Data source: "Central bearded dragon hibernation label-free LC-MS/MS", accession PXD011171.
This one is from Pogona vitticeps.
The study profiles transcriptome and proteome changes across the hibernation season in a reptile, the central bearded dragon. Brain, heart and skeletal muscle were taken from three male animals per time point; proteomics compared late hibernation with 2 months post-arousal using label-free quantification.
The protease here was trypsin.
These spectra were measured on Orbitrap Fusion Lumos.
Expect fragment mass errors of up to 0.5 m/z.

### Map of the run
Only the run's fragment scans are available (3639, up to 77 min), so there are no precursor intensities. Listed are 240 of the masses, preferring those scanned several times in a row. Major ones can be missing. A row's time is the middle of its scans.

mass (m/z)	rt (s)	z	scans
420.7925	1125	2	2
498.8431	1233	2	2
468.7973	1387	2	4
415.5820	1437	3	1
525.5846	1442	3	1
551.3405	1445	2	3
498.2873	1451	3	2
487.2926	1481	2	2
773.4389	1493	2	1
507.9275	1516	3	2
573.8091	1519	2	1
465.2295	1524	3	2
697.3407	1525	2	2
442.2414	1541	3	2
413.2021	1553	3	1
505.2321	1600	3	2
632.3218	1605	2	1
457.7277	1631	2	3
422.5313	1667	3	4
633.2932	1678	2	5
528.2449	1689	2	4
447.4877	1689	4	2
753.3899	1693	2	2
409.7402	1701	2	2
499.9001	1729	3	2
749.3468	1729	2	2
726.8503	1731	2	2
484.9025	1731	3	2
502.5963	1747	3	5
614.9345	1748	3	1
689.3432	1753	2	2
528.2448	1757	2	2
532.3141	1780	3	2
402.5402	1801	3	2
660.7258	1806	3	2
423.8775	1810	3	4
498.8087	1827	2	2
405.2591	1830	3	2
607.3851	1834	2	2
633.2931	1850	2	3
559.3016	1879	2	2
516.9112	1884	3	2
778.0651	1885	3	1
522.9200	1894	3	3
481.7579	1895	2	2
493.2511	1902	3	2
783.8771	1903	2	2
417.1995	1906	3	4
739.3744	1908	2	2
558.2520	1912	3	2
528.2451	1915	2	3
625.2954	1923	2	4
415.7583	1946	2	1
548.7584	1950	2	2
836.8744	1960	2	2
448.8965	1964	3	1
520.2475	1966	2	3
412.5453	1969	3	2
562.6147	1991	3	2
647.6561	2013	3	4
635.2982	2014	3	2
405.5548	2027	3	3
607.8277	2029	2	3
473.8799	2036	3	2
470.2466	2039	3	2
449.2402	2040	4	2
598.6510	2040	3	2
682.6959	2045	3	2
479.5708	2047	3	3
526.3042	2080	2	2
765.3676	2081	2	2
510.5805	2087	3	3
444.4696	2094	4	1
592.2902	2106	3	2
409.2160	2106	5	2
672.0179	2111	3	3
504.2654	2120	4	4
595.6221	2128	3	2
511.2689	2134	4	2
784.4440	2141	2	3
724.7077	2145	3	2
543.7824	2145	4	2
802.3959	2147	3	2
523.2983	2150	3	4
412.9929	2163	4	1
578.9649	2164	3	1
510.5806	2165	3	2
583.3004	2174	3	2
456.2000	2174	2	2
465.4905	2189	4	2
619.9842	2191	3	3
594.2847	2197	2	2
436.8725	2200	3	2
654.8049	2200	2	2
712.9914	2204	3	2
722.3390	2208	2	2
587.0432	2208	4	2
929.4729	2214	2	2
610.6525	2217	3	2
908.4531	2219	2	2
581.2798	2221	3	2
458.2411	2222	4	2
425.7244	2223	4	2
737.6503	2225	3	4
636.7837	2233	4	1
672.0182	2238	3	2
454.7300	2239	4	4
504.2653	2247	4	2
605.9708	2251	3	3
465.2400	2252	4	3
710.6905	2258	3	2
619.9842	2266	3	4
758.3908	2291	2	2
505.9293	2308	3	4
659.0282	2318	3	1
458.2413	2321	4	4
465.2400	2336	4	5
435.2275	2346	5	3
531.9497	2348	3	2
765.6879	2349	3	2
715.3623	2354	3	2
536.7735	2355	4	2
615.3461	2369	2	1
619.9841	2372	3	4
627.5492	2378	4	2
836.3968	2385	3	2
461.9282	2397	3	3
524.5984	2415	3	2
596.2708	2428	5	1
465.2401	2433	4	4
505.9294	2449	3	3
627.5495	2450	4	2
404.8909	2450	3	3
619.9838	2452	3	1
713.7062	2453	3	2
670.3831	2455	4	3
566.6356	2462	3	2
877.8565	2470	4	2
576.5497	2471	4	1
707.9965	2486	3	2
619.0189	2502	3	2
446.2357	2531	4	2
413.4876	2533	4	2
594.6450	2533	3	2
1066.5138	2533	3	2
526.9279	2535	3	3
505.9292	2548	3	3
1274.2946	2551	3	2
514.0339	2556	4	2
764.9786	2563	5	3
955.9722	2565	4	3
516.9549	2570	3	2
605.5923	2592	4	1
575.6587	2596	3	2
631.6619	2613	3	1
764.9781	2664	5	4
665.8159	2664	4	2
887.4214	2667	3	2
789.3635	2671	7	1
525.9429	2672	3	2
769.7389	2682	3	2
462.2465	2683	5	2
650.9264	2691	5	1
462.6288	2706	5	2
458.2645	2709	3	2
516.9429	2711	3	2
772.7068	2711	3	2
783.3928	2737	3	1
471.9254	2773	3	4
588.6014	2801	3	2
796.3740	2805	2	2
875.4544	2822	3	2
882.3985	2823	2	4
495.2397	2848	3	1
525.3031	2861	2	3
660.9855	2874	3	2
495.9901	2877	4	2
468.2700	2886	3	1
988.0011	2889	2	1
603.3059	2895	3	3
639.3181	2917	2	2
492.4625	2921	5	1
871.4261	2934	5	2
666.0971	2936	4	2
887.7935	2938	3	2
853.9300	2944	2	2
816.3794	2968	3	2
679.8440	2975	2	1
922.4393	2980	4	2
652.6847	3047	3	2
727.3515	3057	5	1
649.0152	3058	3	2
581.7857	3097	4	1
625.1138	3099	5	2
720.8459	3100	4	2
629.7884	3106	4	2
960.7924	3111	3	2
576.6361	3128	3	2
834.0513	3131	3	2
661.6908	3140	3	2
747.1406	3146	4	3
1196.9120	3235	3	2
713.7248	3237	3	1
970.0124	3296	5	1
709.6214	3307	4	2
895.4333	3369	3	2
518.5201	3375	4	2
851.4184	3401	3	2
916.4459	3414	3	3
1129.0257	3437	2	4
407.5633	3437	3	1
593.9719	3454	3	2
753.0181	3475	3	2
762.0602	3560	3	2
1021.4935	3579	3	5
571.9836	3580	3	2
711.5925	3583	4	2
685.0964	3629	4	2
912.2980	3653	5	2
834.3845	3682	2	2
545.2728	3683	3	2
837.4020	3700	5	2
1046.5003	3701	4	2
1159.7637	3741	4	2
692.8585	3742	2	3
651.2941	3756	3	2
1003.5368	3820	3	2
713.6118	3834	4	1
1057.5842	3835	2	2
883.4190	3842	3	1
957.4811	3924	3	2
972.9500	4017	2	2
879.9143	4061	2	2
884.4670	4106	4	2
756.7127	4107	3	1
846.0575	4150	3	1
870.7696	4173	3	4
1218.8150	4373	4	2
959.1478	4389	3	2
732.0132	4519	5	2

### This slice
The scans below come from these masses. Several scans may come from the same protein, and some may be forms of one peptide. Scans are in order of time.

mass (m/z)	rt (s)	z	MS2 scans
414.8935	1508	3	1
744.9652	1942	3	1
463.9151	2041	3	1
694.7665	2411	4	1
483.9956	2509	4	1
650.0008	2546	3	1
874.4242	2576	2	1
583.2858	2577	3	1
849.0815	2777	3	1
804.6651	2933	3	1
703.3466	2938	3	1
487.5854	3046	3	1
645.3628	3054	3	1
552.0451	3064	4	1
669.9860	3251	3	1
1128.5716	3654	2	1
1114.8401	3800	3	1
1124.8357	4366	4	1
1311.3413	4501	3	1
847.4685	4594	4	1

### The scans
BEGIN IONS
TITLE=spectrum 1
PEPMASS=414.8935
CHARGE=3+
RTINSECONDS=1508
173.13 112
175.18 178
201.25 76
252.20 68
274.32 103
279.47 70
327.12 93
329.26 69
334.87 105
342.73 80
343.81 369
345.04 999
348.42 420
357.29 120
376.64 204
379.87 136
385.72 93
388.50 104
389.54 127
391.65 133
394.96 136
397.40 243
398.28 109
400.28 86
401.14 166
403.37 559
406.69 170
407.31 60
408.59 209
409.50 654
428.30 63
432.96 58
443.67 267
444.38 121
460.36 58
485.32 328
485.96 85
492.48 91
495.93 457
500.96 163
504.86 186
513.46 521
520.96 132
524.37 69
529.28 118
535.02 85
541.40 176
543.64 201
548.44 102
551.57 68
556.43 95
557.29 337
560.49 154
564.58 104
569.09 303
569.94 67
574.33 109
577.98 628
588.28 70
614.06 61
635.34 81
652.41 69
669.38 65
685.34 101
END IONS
Leading candidate: AERAEQQRVR (very strong)
What each peak is: 348.42 y8+++ | 343.81 y5++ | 557.29 b5 | 485.32 b8++ | 443.67 y7++ | 175.18 y1 | 173.13 a2 | 274.32 y2 | 685.34 b6 | 535.02 b9++ | 201.25 b2 | 329.26 a3 | 669.38 y5-NH3 | 428.30 b4 | 407.31 b7++

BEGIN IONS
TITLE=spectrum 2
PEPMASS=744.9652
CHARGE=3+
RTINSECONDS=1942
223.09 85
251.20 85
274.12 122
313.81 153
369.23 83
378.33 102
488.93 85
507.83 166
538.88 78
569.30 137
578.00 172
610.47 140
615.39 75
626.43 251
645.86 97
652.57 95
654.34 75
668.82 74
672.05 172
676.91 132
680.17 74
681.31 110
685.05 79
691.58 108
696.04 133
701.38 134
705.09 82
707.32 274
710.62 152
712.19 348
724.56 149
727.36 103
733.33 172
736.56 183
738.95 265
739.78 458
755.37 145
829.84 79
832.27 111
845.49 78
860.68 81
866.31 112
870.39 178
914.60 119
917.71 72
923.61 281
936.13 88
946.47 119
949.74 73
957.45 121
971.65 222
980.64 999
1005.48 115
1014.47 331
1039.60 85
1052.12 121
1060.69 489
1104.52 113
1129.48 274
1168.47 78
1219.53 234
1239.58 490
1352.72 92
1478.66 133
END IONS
Leading candidate: LC[Carbamidomethyl]NGERDC[Carbamidomethyl]VDGSDEGPHC[Carbamidomethyl]R (very strong)
What each peak is: 980.64 y17++ | 1060.69 y18++ | 739.78 b13++ | 1014.47 y9 | 923.61 y16++ | 707.32 y18+++ | 1129.48 y10 | 626.43 y5 | 1219.53 b10 | 971.65 y17-H2O++ | 870.39 y7 | 507.83 y9++ | 313.81 y5++ | 755.37 y6 | 610.47 b10++ | 569.30 y4 | 1478.66 b13 | 274.12 b2 | 957.45 y8 | 914.60 y16-H2O++ | 1005.48 b8 | 1104.52 b9 | 378.33 y6++ | 845.49 b7 | 654.34 y17+++ | 949.74 b17++

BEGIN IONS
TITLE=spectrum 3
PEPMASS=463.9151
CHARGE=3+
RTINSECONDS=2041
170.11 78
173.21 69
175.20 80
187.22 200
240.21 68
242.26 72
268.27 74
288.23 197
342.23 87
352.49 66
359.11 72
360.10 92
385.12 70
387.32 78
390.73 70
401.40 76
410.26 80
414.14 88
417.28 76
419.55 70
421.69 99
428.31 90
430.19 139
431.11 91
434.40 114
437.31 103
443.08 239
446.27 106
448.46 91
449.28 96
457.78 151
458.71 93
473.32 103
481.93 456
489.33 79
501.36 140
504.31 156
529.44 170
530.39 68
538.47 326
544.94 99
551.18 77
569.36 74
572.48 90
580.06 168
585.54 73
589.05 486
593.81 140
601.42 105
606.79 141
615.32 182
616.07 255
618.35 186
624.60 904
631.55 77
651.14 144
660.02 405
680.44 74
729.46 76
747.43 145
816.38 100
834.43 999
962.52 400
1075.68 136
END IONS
Leading candidate: AAATLKSENSEIR (very strong)
What each peak is: 834.43 y7 | 624.60 y11++ | 589.05 y10++ | 481.93 y8++ | 660.02 y12++ | 962.52 y8 | 538.47 y9++ | 288.23 y2 | 618.35 y5 | 529.44 y9-H2O++ | 504.31 y4 | 747.43 y6 | 1075.68 y9 | 816.38 y7-H2O | 428.31 b5 | 175.20 y1 | 410.26 b5-H2O | 729.46 y6-H2O | 417.28 y3

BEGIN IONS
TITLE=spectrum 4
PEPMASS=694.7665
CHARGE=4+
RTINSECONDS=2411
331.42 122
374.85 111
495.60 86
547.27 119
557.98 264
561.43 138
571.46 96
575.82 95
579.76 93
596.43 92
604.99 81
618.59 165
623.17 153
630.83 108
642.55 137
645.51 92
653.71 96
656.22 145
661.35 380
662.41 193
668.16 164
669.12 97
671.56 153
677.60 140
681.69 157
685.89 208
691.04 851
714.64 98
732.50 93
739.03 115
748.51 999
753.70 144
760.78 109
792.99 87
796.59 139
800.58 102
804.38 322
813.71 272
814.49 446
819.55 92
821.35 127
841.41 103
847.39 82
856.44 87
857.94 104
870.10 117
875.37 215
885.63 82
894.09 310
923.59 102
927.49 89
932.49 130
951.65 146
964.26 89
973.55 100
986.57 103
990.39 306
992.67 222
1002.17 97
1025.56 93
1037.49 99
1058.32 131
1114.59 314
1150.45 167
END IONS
Leading candidate: WRC[Carbamidomethyl]DADADC[Carbamidomethyl]MDGSDEEDC[Carbamidomethyl]GTRVR (strong)
What each peak is: 748.51 y6 or y13++ | 691.04 y12++ | 661.35 a5 | 804.38 b6 | 1114.59 b19-H2O++ | 894.09 y15++ | 990.39 b8 | 992.67 y8 | 875.37 b7 | 1150.45 b9 | 951.65 y16++ | 561.43 y9++ | 575.82 b9++

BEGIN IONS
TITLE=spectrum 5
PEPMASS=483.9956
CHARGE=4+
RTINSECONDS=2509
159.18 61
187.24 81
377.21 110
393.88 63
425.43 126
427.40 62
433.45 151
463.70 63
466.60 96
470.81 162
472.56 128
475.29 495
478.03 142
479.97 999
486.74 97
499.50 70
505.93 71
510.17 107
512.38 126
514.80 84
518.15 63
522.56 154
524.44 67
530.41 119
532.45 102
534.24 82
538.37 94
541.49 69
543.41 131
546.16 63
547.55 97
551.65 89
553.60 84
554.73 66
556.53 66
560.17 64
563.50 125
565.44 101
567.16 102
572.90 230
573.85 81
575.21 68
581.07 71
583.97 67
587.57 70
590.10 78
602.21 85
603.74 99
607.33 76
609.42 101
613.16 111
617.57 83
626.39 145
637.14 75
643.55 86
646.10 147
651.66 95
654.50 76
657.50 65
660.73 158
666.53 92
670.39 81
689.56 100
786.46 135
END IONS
Leading candidate: QQRKTFTAWC[Carbamidomethyl]NSHLR (very strong)
What each peak is: 479.97 precursor-H2O++++ | 572.90 y9++ | 522.56 y8++ | 626.39 y5 | 786.46 y6 | 512.38 y4 | 425.43 y3 | 609.42 y5-NH3 | 486.74 y7++ | 654.50 b10++ | 541.49 b4 | 524.44 b4-NH3 | 393.88 y6++ | 159.18 Imm-W

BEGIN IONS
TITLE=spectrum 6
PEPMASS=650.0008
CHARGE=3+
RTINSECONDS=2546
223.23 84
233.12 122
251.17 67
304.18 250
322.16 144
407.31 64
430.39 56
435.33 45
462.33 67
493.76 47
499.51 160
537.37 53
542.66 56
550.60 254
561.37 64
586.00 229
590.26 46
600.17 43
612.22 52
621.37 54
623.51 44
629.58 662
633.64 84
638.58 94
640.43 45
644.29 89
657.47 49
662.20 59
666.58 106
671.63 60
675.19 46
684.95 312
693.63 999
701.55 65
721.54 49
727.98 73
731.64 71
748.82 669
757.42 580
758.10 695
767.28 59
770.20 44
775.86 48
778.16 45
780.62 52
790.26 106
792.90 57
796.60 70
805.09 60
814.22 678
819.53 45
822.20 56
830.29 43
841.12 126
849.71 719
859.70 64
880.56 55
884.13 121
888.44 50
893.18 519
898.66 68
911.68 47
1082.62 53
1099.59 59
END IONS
Leading candidate: YSALQQSAPIESQDVRR (very strong)
What each peak is: 693.63 y12++ | 849.71 y15++ | 814.22 y14++ | 629.58 y11++ | 757.42 y13++ | 893.18 y16++ | 550.60 y9++ | 304.18 b3-H2O | 586.00 y10++ or b11-H2O++ | 499.51 y13-H2O+++ | 322.16 b3 | 233.12 b2-H2O | 884.13 y16-H2O++ | 638.58 b12++ | 644.29 precursor-H2O+++ | 223.23 a2 | 251.17 b2 | 1099.59 y9 | 430.39 y3 | 435.33 b4

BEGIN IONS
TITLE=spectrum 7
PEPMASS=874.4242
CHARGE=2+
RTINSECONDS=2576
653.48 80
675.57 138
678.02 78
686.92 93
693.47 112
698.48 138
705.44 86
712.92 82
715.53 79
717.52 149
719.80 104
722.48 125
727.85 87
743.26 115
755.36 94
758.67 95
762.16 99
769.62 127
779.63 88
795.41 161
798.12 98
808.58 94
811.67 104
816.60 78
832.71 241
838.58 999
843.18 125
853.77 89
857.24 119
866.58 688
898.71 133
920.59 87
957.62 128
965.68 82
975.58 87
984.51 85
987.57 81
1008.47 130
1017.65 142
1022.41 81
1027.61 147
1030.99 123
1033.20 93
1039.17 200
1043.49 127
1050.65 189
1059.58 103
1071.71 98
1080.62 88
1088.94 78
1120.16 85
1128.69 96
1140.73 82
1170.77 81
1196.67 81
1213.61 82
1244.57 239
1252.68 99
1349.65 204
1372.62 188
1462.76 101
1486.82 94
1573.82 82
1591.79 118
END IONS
Leading candidate: RELPPEQAEYC[Carbamidomethyl]ISR (very strong)
What each peak is: 1349.65 y11 | 1050.65 b9 | 698.48 y5 | 675.57 y11++ | 722.48 b6 | 1591.79 y13 | 1462.76 y12 | 1252.68 y10 | 1486.82 b12 | 705.44 b6-NH3 | 1573.82 b13 | 1213.61 b10 | 1196.67 b10-NH3

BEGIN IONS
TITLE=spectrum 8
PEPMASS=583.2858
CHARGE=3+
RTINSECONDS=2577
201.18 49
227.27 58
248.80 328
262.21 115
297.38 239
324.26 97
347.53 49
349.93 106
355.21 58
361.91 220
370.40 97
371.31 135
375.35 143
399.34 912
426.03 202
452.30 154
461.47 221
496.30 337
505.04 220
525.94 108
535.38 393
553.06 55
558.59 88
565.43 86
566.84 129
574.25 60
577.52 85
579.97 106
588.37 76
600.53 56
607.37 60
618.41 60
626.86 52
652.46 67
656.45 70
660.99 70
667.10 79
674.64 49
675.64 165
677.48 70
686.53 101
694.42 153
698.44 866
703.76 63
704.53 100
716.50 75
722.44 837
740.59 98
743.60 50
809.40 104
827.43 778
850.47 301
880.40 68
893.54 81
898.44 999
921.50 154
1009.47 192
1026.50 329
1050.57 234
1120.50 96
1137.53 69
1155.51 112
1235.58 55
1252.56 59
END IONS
Same neutral mass as scan 7, in a different charge state and at about the same time. The peaks in common include that scan's b6, b9, y5, y10 and y11++.
Leading candidate: RELPPEQAEYC[Carbamidomethyl]ISR (very strong)
What each peak is: 898.44 y7 | 399.34 b3 | 698.44 y5 | 722.44 b6 | 827.43 y6 | 535.38 y4 | 496.30 b4 | 1026.50 y8 | 248.80 b4++ | 850.47 b7 | 297.38 b5++ | 1050.57 b9 | 461.47 b8++ | 361.91 b6++ | 426.03 b7++ | 1009.47 y8-NH3 | 675.64 y11++ | 452.30 b8-H2O++ | 921.50 b8 | 694.42 a6 | 375.35 y3 | 371.31 a3 | 262.21 y2 | 1155.51 y9 | 525.94 b9++ | 349.93 y5++ | 809.40 y6-H2O | 565.43 a5 | 577.52 precursor-H2O+++ | 1137.53 y9-H2O | 880.40 y7-H2O | 607.37 b10++ | 1252.56 y10 | 1235.58 y10-NH3 | 626.86 y10++

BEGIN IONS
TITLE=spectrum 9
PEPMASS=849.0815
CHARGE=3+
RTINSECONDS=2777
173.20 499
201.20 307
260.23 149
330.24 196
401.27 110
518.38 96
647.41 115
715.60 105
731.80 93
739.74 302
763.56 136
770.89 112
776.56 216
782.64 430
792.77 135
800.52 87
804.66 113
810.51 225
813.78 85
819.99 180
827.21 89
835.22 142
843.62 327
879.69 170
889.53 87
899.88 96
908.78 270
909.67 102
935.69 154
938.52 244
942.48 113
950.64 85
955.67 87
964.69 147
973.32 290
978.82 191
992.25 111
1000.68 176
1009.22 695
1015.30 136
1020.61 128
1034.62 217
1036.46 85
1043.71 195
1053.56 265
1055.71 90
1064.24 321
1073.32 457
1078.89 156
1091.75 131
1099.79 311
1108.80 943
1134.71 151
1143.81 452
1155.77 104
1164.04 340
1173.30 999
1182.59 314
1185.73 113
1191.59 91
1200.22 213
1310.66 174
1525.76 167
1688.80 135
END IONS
Leading candidate: unassigned

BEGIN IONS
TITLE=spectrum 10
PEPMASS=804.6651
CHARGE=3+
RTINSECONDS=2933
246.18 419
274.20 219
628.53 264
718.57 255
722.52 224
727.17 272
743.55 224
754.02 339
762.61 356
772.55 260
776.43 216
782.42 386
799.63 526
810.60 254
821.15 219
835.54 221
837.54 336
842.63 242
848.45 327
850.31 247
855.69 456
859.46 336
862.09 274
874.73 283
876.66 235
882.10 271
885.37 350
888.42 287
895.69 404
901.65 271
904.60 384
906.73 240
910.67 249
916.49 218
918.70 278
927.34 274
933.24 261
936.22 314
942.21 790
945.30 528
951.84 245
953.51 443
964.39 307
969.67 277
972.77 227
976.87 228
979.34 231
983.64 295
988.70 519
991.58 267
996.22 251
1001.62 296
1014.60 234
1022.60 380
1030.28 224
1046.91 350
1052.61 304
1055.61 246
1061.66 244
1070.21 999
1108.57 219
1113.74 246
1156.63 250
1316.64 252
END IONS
Leading candidate: C[Carbamidomethyl]IYAGGSSYHC[Carbamidomethyl]TC[Carbamidomethyl]LSGFSGDGR (strong)
What each peak is: 1070.21 y20++ | 988.70 y19++ | 246.18 a2 or y5++ | 895.69 y16++ or y9 | 782.42 y8 | 859.46 b15++ | 727.17 y13++ | 1316.64 y12 | 1156.63 y11 | 850.31 b15-H2O++ | 1055.61 y10 | 274.20 b2

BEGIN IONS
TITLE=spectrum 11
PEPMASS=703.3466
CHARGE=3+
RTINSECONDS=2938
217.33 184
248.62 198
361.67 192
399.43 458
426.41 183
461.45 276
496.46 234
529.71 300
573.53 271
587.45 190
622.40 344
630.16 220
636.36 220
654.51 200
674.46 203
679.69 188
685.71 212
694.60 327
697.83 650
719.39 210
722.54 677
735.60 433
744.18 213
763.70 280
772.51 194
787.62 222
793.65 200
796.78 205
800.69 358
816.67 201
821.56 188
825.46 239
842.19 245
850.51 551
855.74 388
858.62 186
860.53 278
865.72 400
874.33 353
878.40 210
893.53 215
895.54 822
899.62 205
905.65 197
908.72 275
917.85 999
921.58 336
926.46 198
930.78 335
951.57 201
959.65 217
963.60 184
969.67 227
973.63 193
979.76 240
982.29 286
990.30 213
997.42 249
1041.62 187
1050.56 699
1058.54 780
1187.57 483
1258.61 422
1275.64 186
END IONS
Compared with scan 8, the neutral mass is about 360.18 Da heavier. The peaks in common include that scan's b4, b4++, b6, b6++, b7, b8, b8++ and b9. Shifted by that mass, divided by the ion's charge: that scan's b10++ to 787.62 (b13++ here), y2 to 622.40 (y5 here), y3 to 735.60 (y6 here), y4 to 895.54 (y7 here), y5 to 1058.54 (y8 here).
Leading candidate: RELPPEQAEYC[Carbamidomethyl]ISRMTK (very strong)
What each peak is: 895.54 y7 | 1058.54 y8 | 1050.56 b9 | 722.54 b6 | 850.51 b7 | 1187.57 y9 | 399.43 b3 | 735.60 y6 | 1258.61 y10 | 865.72 b14++ | 855.74 y14++ | 622.40 y5 | 921.58 b8 | 930.78 b15++ | 529.71 y8++ | 461.45 b8++ | 496.46 b4 | 787.62 b13++ | 630.16 y10++ | 744.18 b12++ | 248.62 b4++ | 361.67 b6++

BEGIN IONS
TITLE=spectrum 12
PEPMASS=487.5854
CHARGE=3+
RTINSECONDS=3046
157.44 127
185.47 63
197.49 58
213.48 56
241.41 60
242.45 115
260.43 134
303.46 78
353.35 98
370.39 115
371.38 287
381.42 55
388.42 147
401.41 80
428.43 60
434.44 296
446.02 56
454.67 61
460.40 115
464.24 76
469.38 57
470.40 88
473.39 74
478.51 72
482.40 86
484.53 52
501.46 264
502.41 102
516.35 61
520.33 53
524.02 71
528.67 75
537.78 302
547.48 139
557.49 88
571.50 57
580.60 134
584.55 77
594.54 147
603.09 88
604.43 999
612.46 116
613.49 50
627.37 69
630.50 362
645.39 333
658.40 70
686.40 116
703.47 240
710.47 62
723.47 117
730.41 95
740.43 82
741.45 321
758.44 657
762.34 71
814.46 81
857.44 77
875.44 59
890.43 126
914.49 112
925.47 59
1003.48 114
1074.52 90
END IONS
Leading candidate: KEEEELVGLMQR (very strong)
What each peak is: 604.43 y5 | 758.44 b6 | 645.39 b5 | 537.78 y9++ | 434.44 y3 | 703.47 y6 | 547.48 y4 | 914.49 b8 | 1074.52 y9 | 740.43 b6-H2O | 857.44 b7 | 473.39 y8++ | 627.37 b5-H2O | 516.35 b4

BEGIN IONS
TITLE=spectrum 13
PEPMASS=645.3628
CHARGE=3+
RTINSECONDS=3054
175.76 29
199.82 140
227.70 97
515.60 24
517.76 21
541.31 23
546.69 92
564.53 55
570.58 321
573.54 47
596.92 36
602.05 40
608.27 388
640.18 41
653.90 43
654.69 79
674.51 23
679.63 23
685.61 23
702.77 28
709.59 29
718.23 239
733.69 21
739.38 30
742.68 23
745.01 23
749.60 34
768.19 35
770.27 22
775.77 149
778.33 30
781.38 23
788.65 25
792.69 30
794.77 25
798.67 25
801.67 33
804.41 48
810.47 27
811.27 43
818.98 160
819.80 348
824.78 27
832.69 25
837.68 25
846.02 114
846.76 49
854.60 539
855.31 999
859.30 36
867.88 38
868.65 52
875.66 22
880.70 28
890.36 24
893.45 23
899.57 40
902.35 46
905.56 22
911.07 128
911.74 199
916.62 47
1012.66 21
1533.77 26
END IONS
Leading candidate: ILASDKNYITIEELRR (very strong)
What each peak is: 854.60 y14++ | 718.23 y11++ | 818.98 y13++ | 775.77 y12++ | 911.07 y15++ | 546.69 y13+++ | 573.54 y4 | 916.62 y7 | 653.90 y10++ | 899.57 y7-NH3 | 596.92 y9++ | 880.70 b15++ | 515.60 y8++ | 905.56 b8

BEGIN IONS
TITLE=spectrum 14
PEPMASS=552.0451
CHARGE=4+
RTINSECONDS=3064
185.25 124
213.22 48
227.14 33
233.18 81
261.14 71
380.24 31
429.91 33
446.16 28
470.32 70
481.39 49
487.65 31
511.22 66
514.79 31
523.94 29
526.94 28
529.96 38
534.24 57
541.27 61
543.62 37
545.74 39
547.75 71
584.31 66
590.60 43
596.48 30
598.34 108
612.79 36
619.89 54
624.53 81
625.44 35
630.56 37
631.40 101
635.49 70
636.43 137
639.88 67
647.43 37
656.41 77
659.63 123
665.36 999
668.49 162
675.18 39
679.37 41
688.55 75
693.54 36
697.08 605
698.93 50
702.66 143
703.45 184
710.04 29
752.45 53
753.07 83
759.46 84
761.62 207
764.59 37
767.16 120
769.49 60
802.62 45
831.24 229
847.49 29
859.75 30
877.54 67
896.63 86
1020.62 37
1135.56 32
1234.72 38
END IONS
Leading candidate: VLSNMGAHFGGYLVKAEQKR (very strong)
What each peak is: 665.36 y18+++ or b13-H2O++ | 697.08 y19-H2O+++ or y19-NH3+++ | 831.24 y15++ | 702.66 y19+++ | 636.43 y17+++ | 185.25 a2 | 767.16 y13++ | 598.34 y16+++ | 631.40 y5 | 896.63 y16++ | 759.46 y6 | 584.31 b6-H2O | 213.22 b2 | 802.62 y14++ | 1234.72 b12 | 380.24 y6++ | 596.48 y10++

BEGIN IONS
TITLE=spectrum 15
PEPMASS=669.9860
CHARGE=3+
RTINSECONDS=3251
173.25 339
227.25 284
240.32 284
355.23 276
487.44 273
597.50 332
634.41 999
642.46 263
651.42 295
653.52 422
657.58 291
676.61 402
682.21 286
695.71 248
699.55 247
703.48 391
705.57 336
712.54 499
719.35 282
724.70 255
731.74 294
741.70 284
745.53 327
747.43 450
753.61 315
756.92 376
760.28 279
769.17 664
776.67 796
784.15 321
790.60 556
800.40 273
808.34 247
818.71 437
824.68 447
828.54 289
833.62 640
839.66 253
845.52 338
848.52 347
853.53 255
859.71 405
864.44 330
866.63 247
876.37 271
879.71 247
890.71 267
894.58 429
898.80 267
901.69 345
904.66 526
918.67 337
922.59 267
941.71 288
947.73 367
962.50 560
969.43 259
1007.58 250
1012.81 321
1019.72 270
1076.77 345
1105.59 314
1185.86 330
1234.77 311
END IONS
Leading candidate: EAGDVLDAFKEGAAPTC[Carbamidomethyl]TR (very strong)
What each peak is: 634.41 y5 | 776.67 y7 | 769.17 y14++ | 833.62 y8 | 962.50 y9 | 904.66 y17++ | 712.54 y13++ | 818.71 y15++ | 173.25 a2 | 918.67 b9 | 705.57 y6 | 240.32 b3-H2O | 760.28 y14-H2O++ | 355.23 b4-H2O | 876.37 y16++

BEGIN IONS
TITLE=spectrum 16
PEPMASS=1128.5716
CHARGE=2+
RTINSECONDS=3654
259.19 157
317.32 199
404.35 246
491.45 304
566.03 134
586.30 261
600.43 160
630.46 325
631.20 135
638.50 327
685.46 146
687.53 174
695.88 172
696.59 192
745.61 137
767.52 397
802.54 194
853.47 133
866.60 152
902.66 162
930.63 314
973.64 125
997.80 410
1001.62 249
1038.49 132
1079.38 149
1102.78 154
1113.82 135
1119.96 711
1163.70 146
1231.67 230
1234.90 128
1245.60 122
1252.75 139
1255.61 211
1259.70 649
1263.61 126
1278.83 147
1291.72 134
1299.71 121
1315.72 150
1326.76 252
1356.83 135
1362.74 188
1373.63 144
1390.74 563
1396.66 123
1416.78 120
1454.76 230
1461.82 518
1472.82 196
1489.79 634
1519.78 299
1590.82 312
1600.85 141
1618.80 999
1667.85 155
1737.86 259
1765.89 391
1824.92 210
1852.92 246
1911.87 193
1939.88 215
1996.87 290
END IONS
Leading candidate: VYGLRNVQAEEMVEFSSGLK (very strong)
What each peak is: 1618.80 b14 | 1119.96 precursor-H2O++ | 1259.70 b11 | 1489.79 b13 | 1390.74 b12 | 1461.82 a13 | 997.80 y18++ | 767.52 y7 | 1765.89 b15 | 638.50 y6 | 630.46 b11++ | 930.63 b8 | 1590.82 a14 | 491.45 y5 | 1996.87 b18 | 1326.76 y12 | 1001.62 b9 | 404.35 y4 | 1852.92 b16 | 1231.67 a11 | 1454.76 y13 | 1939.88 b17 | 1255.61 y11 | 1824.92 a16 | 317.32 y3 | 1472.82 b13-NH3 | 802.54 b7 | 1362.74 a12 | 695.88 b12++ | 902.66 a8 | 1667.85 y15 | 866.60 y8 | 1079.38 y19++ | 685.46 b6-H2O | 1373.63 b12-NH3 | 1600.85 b14-H2O | 745.61 b13++ | 566.03 b10++ | 973.64 a9

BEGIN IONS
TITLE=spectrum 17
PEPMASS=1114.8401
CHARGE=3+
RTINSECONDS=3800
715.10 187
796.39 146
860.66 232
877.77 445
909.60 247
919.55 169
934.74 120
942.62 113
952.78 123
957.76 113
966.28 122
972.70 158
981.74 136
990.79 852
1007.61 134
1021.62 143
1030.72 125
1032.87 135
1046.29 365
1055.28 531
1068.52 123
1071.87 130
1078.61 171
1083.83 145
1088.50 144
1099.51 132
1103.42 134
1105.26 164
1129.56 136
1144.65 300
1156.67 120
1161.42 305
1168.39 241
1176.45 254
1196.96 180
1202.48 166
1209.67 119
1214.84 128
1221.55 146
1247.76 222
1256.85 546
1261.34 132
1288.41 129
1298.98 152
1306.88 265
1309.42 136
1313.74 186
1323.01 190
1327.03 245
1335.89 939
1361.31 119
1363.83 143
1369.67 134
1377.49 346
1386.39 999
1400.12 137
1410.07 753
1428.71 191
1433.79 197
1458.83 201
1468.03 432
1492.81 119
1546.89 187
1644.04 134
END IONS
Leading candidate: SSSFYTGTC[Carbamidomethyl]QDEPEPLDDWNRIAELQQR (strong)
What each peak is: 1386.39 y23++ | 1335.89 y22++ or b23++ | 990.79 y16++ | 1256.85 y20++ | 1055.28 y17++ | 877.77 y14++ | 1468.03 y24++ | 1176.45 y19++ | 1428.71 y11 | 715.10 y11++ | 1313.74 y10 | 1400.12 b24++ | 1156.67 b20-H2O++

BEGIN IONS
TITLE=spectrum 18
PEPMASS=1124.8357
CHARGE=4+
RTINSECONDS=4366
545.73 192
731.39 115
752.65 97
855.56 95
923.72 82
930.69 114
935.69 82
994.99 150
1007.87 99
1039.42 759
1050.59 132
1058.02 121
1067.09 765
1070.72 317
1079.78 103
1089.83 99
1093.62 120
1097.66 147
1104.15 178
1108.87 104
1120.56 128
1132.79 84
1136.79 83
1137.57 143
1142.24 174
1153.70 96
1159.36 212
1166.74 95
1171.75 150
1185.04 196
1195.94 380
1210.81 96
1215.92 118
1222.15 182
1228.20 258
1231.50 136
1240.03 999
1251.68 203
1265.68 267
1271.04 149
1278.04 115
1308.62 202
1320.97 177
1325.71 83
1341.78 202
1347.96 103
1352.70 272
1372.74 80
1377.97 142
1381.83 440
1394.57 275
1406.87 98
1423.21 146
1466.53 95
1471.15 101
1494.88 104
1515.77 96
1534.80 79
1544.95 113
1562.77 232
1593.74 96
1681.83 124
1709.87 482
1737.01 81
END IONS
Leading candidate: TMMYIPRNEDTPLFPVLPFTPPSDIELPLTPEQQALKEK (strong)
What each peak is: 1240.03 y22++ | 1067.09 y19++ | 1709.87 b14 | 1381.83 y12 | 1070.72 y9 | 1394.57 y25++ | 1352.70 b11 | 1562.77 b13 | 1251.68 b10 | 1171.75 y10 | 1120.56 precursor-H2O++++ | 1108.87 y20-H2O++ | 1494.88 y13 | 1153.70 y10-H2O | 855.56 b14++ | 1737.01 y15 | 1534.80 a13

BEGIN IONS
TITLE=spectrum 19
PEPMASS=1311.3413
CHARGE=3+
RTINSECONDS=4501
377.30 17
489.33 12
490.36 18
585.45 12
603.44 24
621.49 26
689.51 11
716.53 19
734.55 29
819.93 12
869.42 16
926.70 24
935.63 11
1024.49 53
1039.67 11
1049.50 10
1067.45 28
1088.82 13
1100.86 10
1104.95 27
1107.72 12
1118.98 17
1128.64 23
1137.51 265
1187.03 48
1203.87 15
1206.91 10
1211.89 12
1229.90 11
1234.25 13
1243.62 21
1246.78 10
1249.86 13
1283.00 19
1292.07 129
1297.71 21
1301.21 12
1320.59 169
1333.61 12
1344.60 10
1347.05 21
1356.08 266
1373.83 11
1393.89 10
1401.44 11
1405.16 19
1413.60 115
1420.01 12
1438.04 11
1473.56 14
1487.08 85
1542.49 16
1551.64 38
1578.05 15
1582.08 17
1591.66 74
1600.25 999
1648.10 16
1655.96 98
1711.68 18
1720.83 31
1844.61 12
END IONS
Leading candidate: LMTFQLPEFDAGPLVPEPVIVYNQEITNRPSFNR (very strong)
What each peak is: 1600.25 y28++ | 1356.08 y24++ | 1137.51 y19++ | 1320.59 y23++ | 1292.07 y22++ | 1413.60 y25++ | 1655.96 y29++ | 1487.08 y26++ | 1024.49 y17++ | 1187.03 y20++ | 1551.64 y27++ | 734.55 b6 | 621.49 b5 | 1347.05 y24-H2O++ | 1243.62 y21++

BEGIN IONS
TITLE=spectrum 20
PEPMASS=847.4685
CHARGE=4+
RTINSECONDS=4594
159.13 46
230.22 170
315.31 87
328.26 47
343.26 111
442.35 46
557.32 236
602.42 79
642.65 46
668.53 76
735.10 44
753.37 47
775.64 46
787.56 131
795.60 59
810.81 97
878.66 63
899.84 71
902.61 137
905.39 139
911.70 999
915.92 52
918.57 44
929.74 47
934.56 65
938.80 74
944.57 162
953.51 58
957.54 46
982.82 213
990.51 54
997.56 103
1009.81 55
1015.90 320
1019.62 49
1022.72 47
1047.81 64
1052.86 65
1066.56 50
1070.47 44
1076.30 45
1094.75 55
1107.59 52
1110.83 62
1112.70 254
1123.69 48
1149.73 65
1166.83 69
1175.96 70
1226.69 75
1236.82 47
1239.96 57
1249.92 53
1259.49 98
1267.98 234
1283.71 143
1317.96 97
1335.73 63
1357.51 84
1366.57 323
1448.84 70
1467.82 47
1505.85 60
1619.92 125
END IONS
Leading candidate: TGAIVDVPVGEELLGRVVDALGNPIDGKGPITSK (very strong)
What each peak is: 1366.57 y27++ | 1015.90 y30+++ | 1112.70 y11 | 557.32 b6 | 1267.98 y25++ | 982.82 y29+++ | 230.22 b3 | 944.57 y28+++ | 1283.71 y13 | 905.39 y27-H2O+++ | 902.61 y9 | 787.56 y8 | 343.26 b4 | 997.56 y20++ or y10-H2O | 1259.49 y25-H2O++ | 1317.96 y26++ | 315.31 a4 | 1357.51 y27-H2O++ | 602.42 y6 | 1226.69 y12 | 1149.73 b12-H2O | 1052.86 b21++ | 1110.83 y22++ | 1239.96 y24++ | 1094.75 y11-H2O | 1467.82 y15 | 753.37 b8 | 159.13 b2 | 442.35 b5 | 642.65 y13++

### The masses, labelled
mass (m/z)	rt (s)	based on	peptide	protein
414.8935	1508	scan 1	AERAEQQRVR	TNNT1
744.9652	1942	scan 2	LC[Carbamidomethyl]NGERDC[Carbamidomethyl]VDGSDEGPHC[Carbamidomethyl]R	LRP1
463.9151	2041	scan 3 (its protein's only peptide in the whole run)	AAATLKSENSEIR	P4HB (rests on one peptide)
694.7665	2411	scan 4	WRC[Carbamidomethyl]DADADC[Carbamidomethyl]MDGSDEEDC[Carbamidomethyl]GTRVR	LRP1
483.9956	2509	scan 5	QQRKTFTAWC[Carbamidomethyl]NSHLR	ACTN3
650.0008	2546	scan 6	YSALQQSAPIESQDVRR	EIF4G1
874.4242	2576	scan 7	RELPPEQAEYC[Carbamidomethyl]ISR	ACTN3
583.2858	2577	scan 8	RELPPEQAEYC[Carbamidomethyl]ISR	ACTN3
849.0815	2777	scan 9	no label	-
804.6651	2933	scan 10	C[Carbamidomethyl]IYAGGSSYHC[Carbamidomethyl]TC[Carbamidomethyl]LSGFSGDGR	NID1
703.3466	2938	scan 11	RELPPEQAEYC[Carbamidomethyl]ISRMTK	ACTN3
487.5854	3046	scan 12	KEEEELVGLMQR	TNNT1
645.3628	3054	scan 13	ILASDKNYITIEELRR	ACTN3
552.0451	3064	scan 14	VLSNMGAHFGGYLVKAEQKR	TNNT1
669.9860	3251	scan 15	EAGDVLDAFKEGAAPTC[Carbamidomethyl]TR	EIF4G1
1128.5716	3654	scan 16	VYGLRNVQAEEMVEFSSGLK	ATP5F1A
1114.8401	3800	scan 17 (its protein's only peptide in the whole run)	SSSFYTGTC[Carbamidomethyl]QDEPEPLDDWNRIAELQQR	NUMA1 (rests on one peptide)
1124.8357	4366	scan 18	TMMYIPRNEDTPLFPVLPFTPPSDIELPLTPEQQALKEK	COX4I1
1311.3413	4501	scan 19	LMTFQLPEFDAGPLVPEPVIVYNQEITNRPSFNR	MYOZ1
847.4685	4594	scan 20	TGAIVDVPVGEELLGRVVDALGNPIDGKGPITSK	ATP5F1A

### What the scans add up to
- Scans 1, 12 and 14: 3 peptides of Troponin T, slow skeletal muscle (TNNT1, A0ABM5GQ14). These scans cover residues 83-94, 100-109 and 145-164 of its 254 residues.
- Scans 2 and 4: 2 peptides of Prolow-density lipoprotein receptor-related protein 1 isoform X1 (LRP1, A0A6J0SDP0). These scans cover residues 172-190 and 3702-3724 of its 4619 residues.
- Scans 5, 7, 8, 11 and 13: 4 peptides of Alpha-actinin-3 (ACTN3, A0A6J0V847). These scans cover residues 41-55 and 839-870 of its 896 residues.
- Scans 6 and 15: 2 peptides of Eukaryotic translation initiation factor 4 gamma 1 isoform X1 (EIF4G1, A0ABM5G413). These scans cover residues 560-578 and 1158-1174 of its 1644 residues.
- Scans 16 and 20: 2 peptides of ATP synthase subunit alpha (ATP5F1A, A0ABM5FUJ3). These scans cover residues 84-103 and 134-167 of its 553 residues.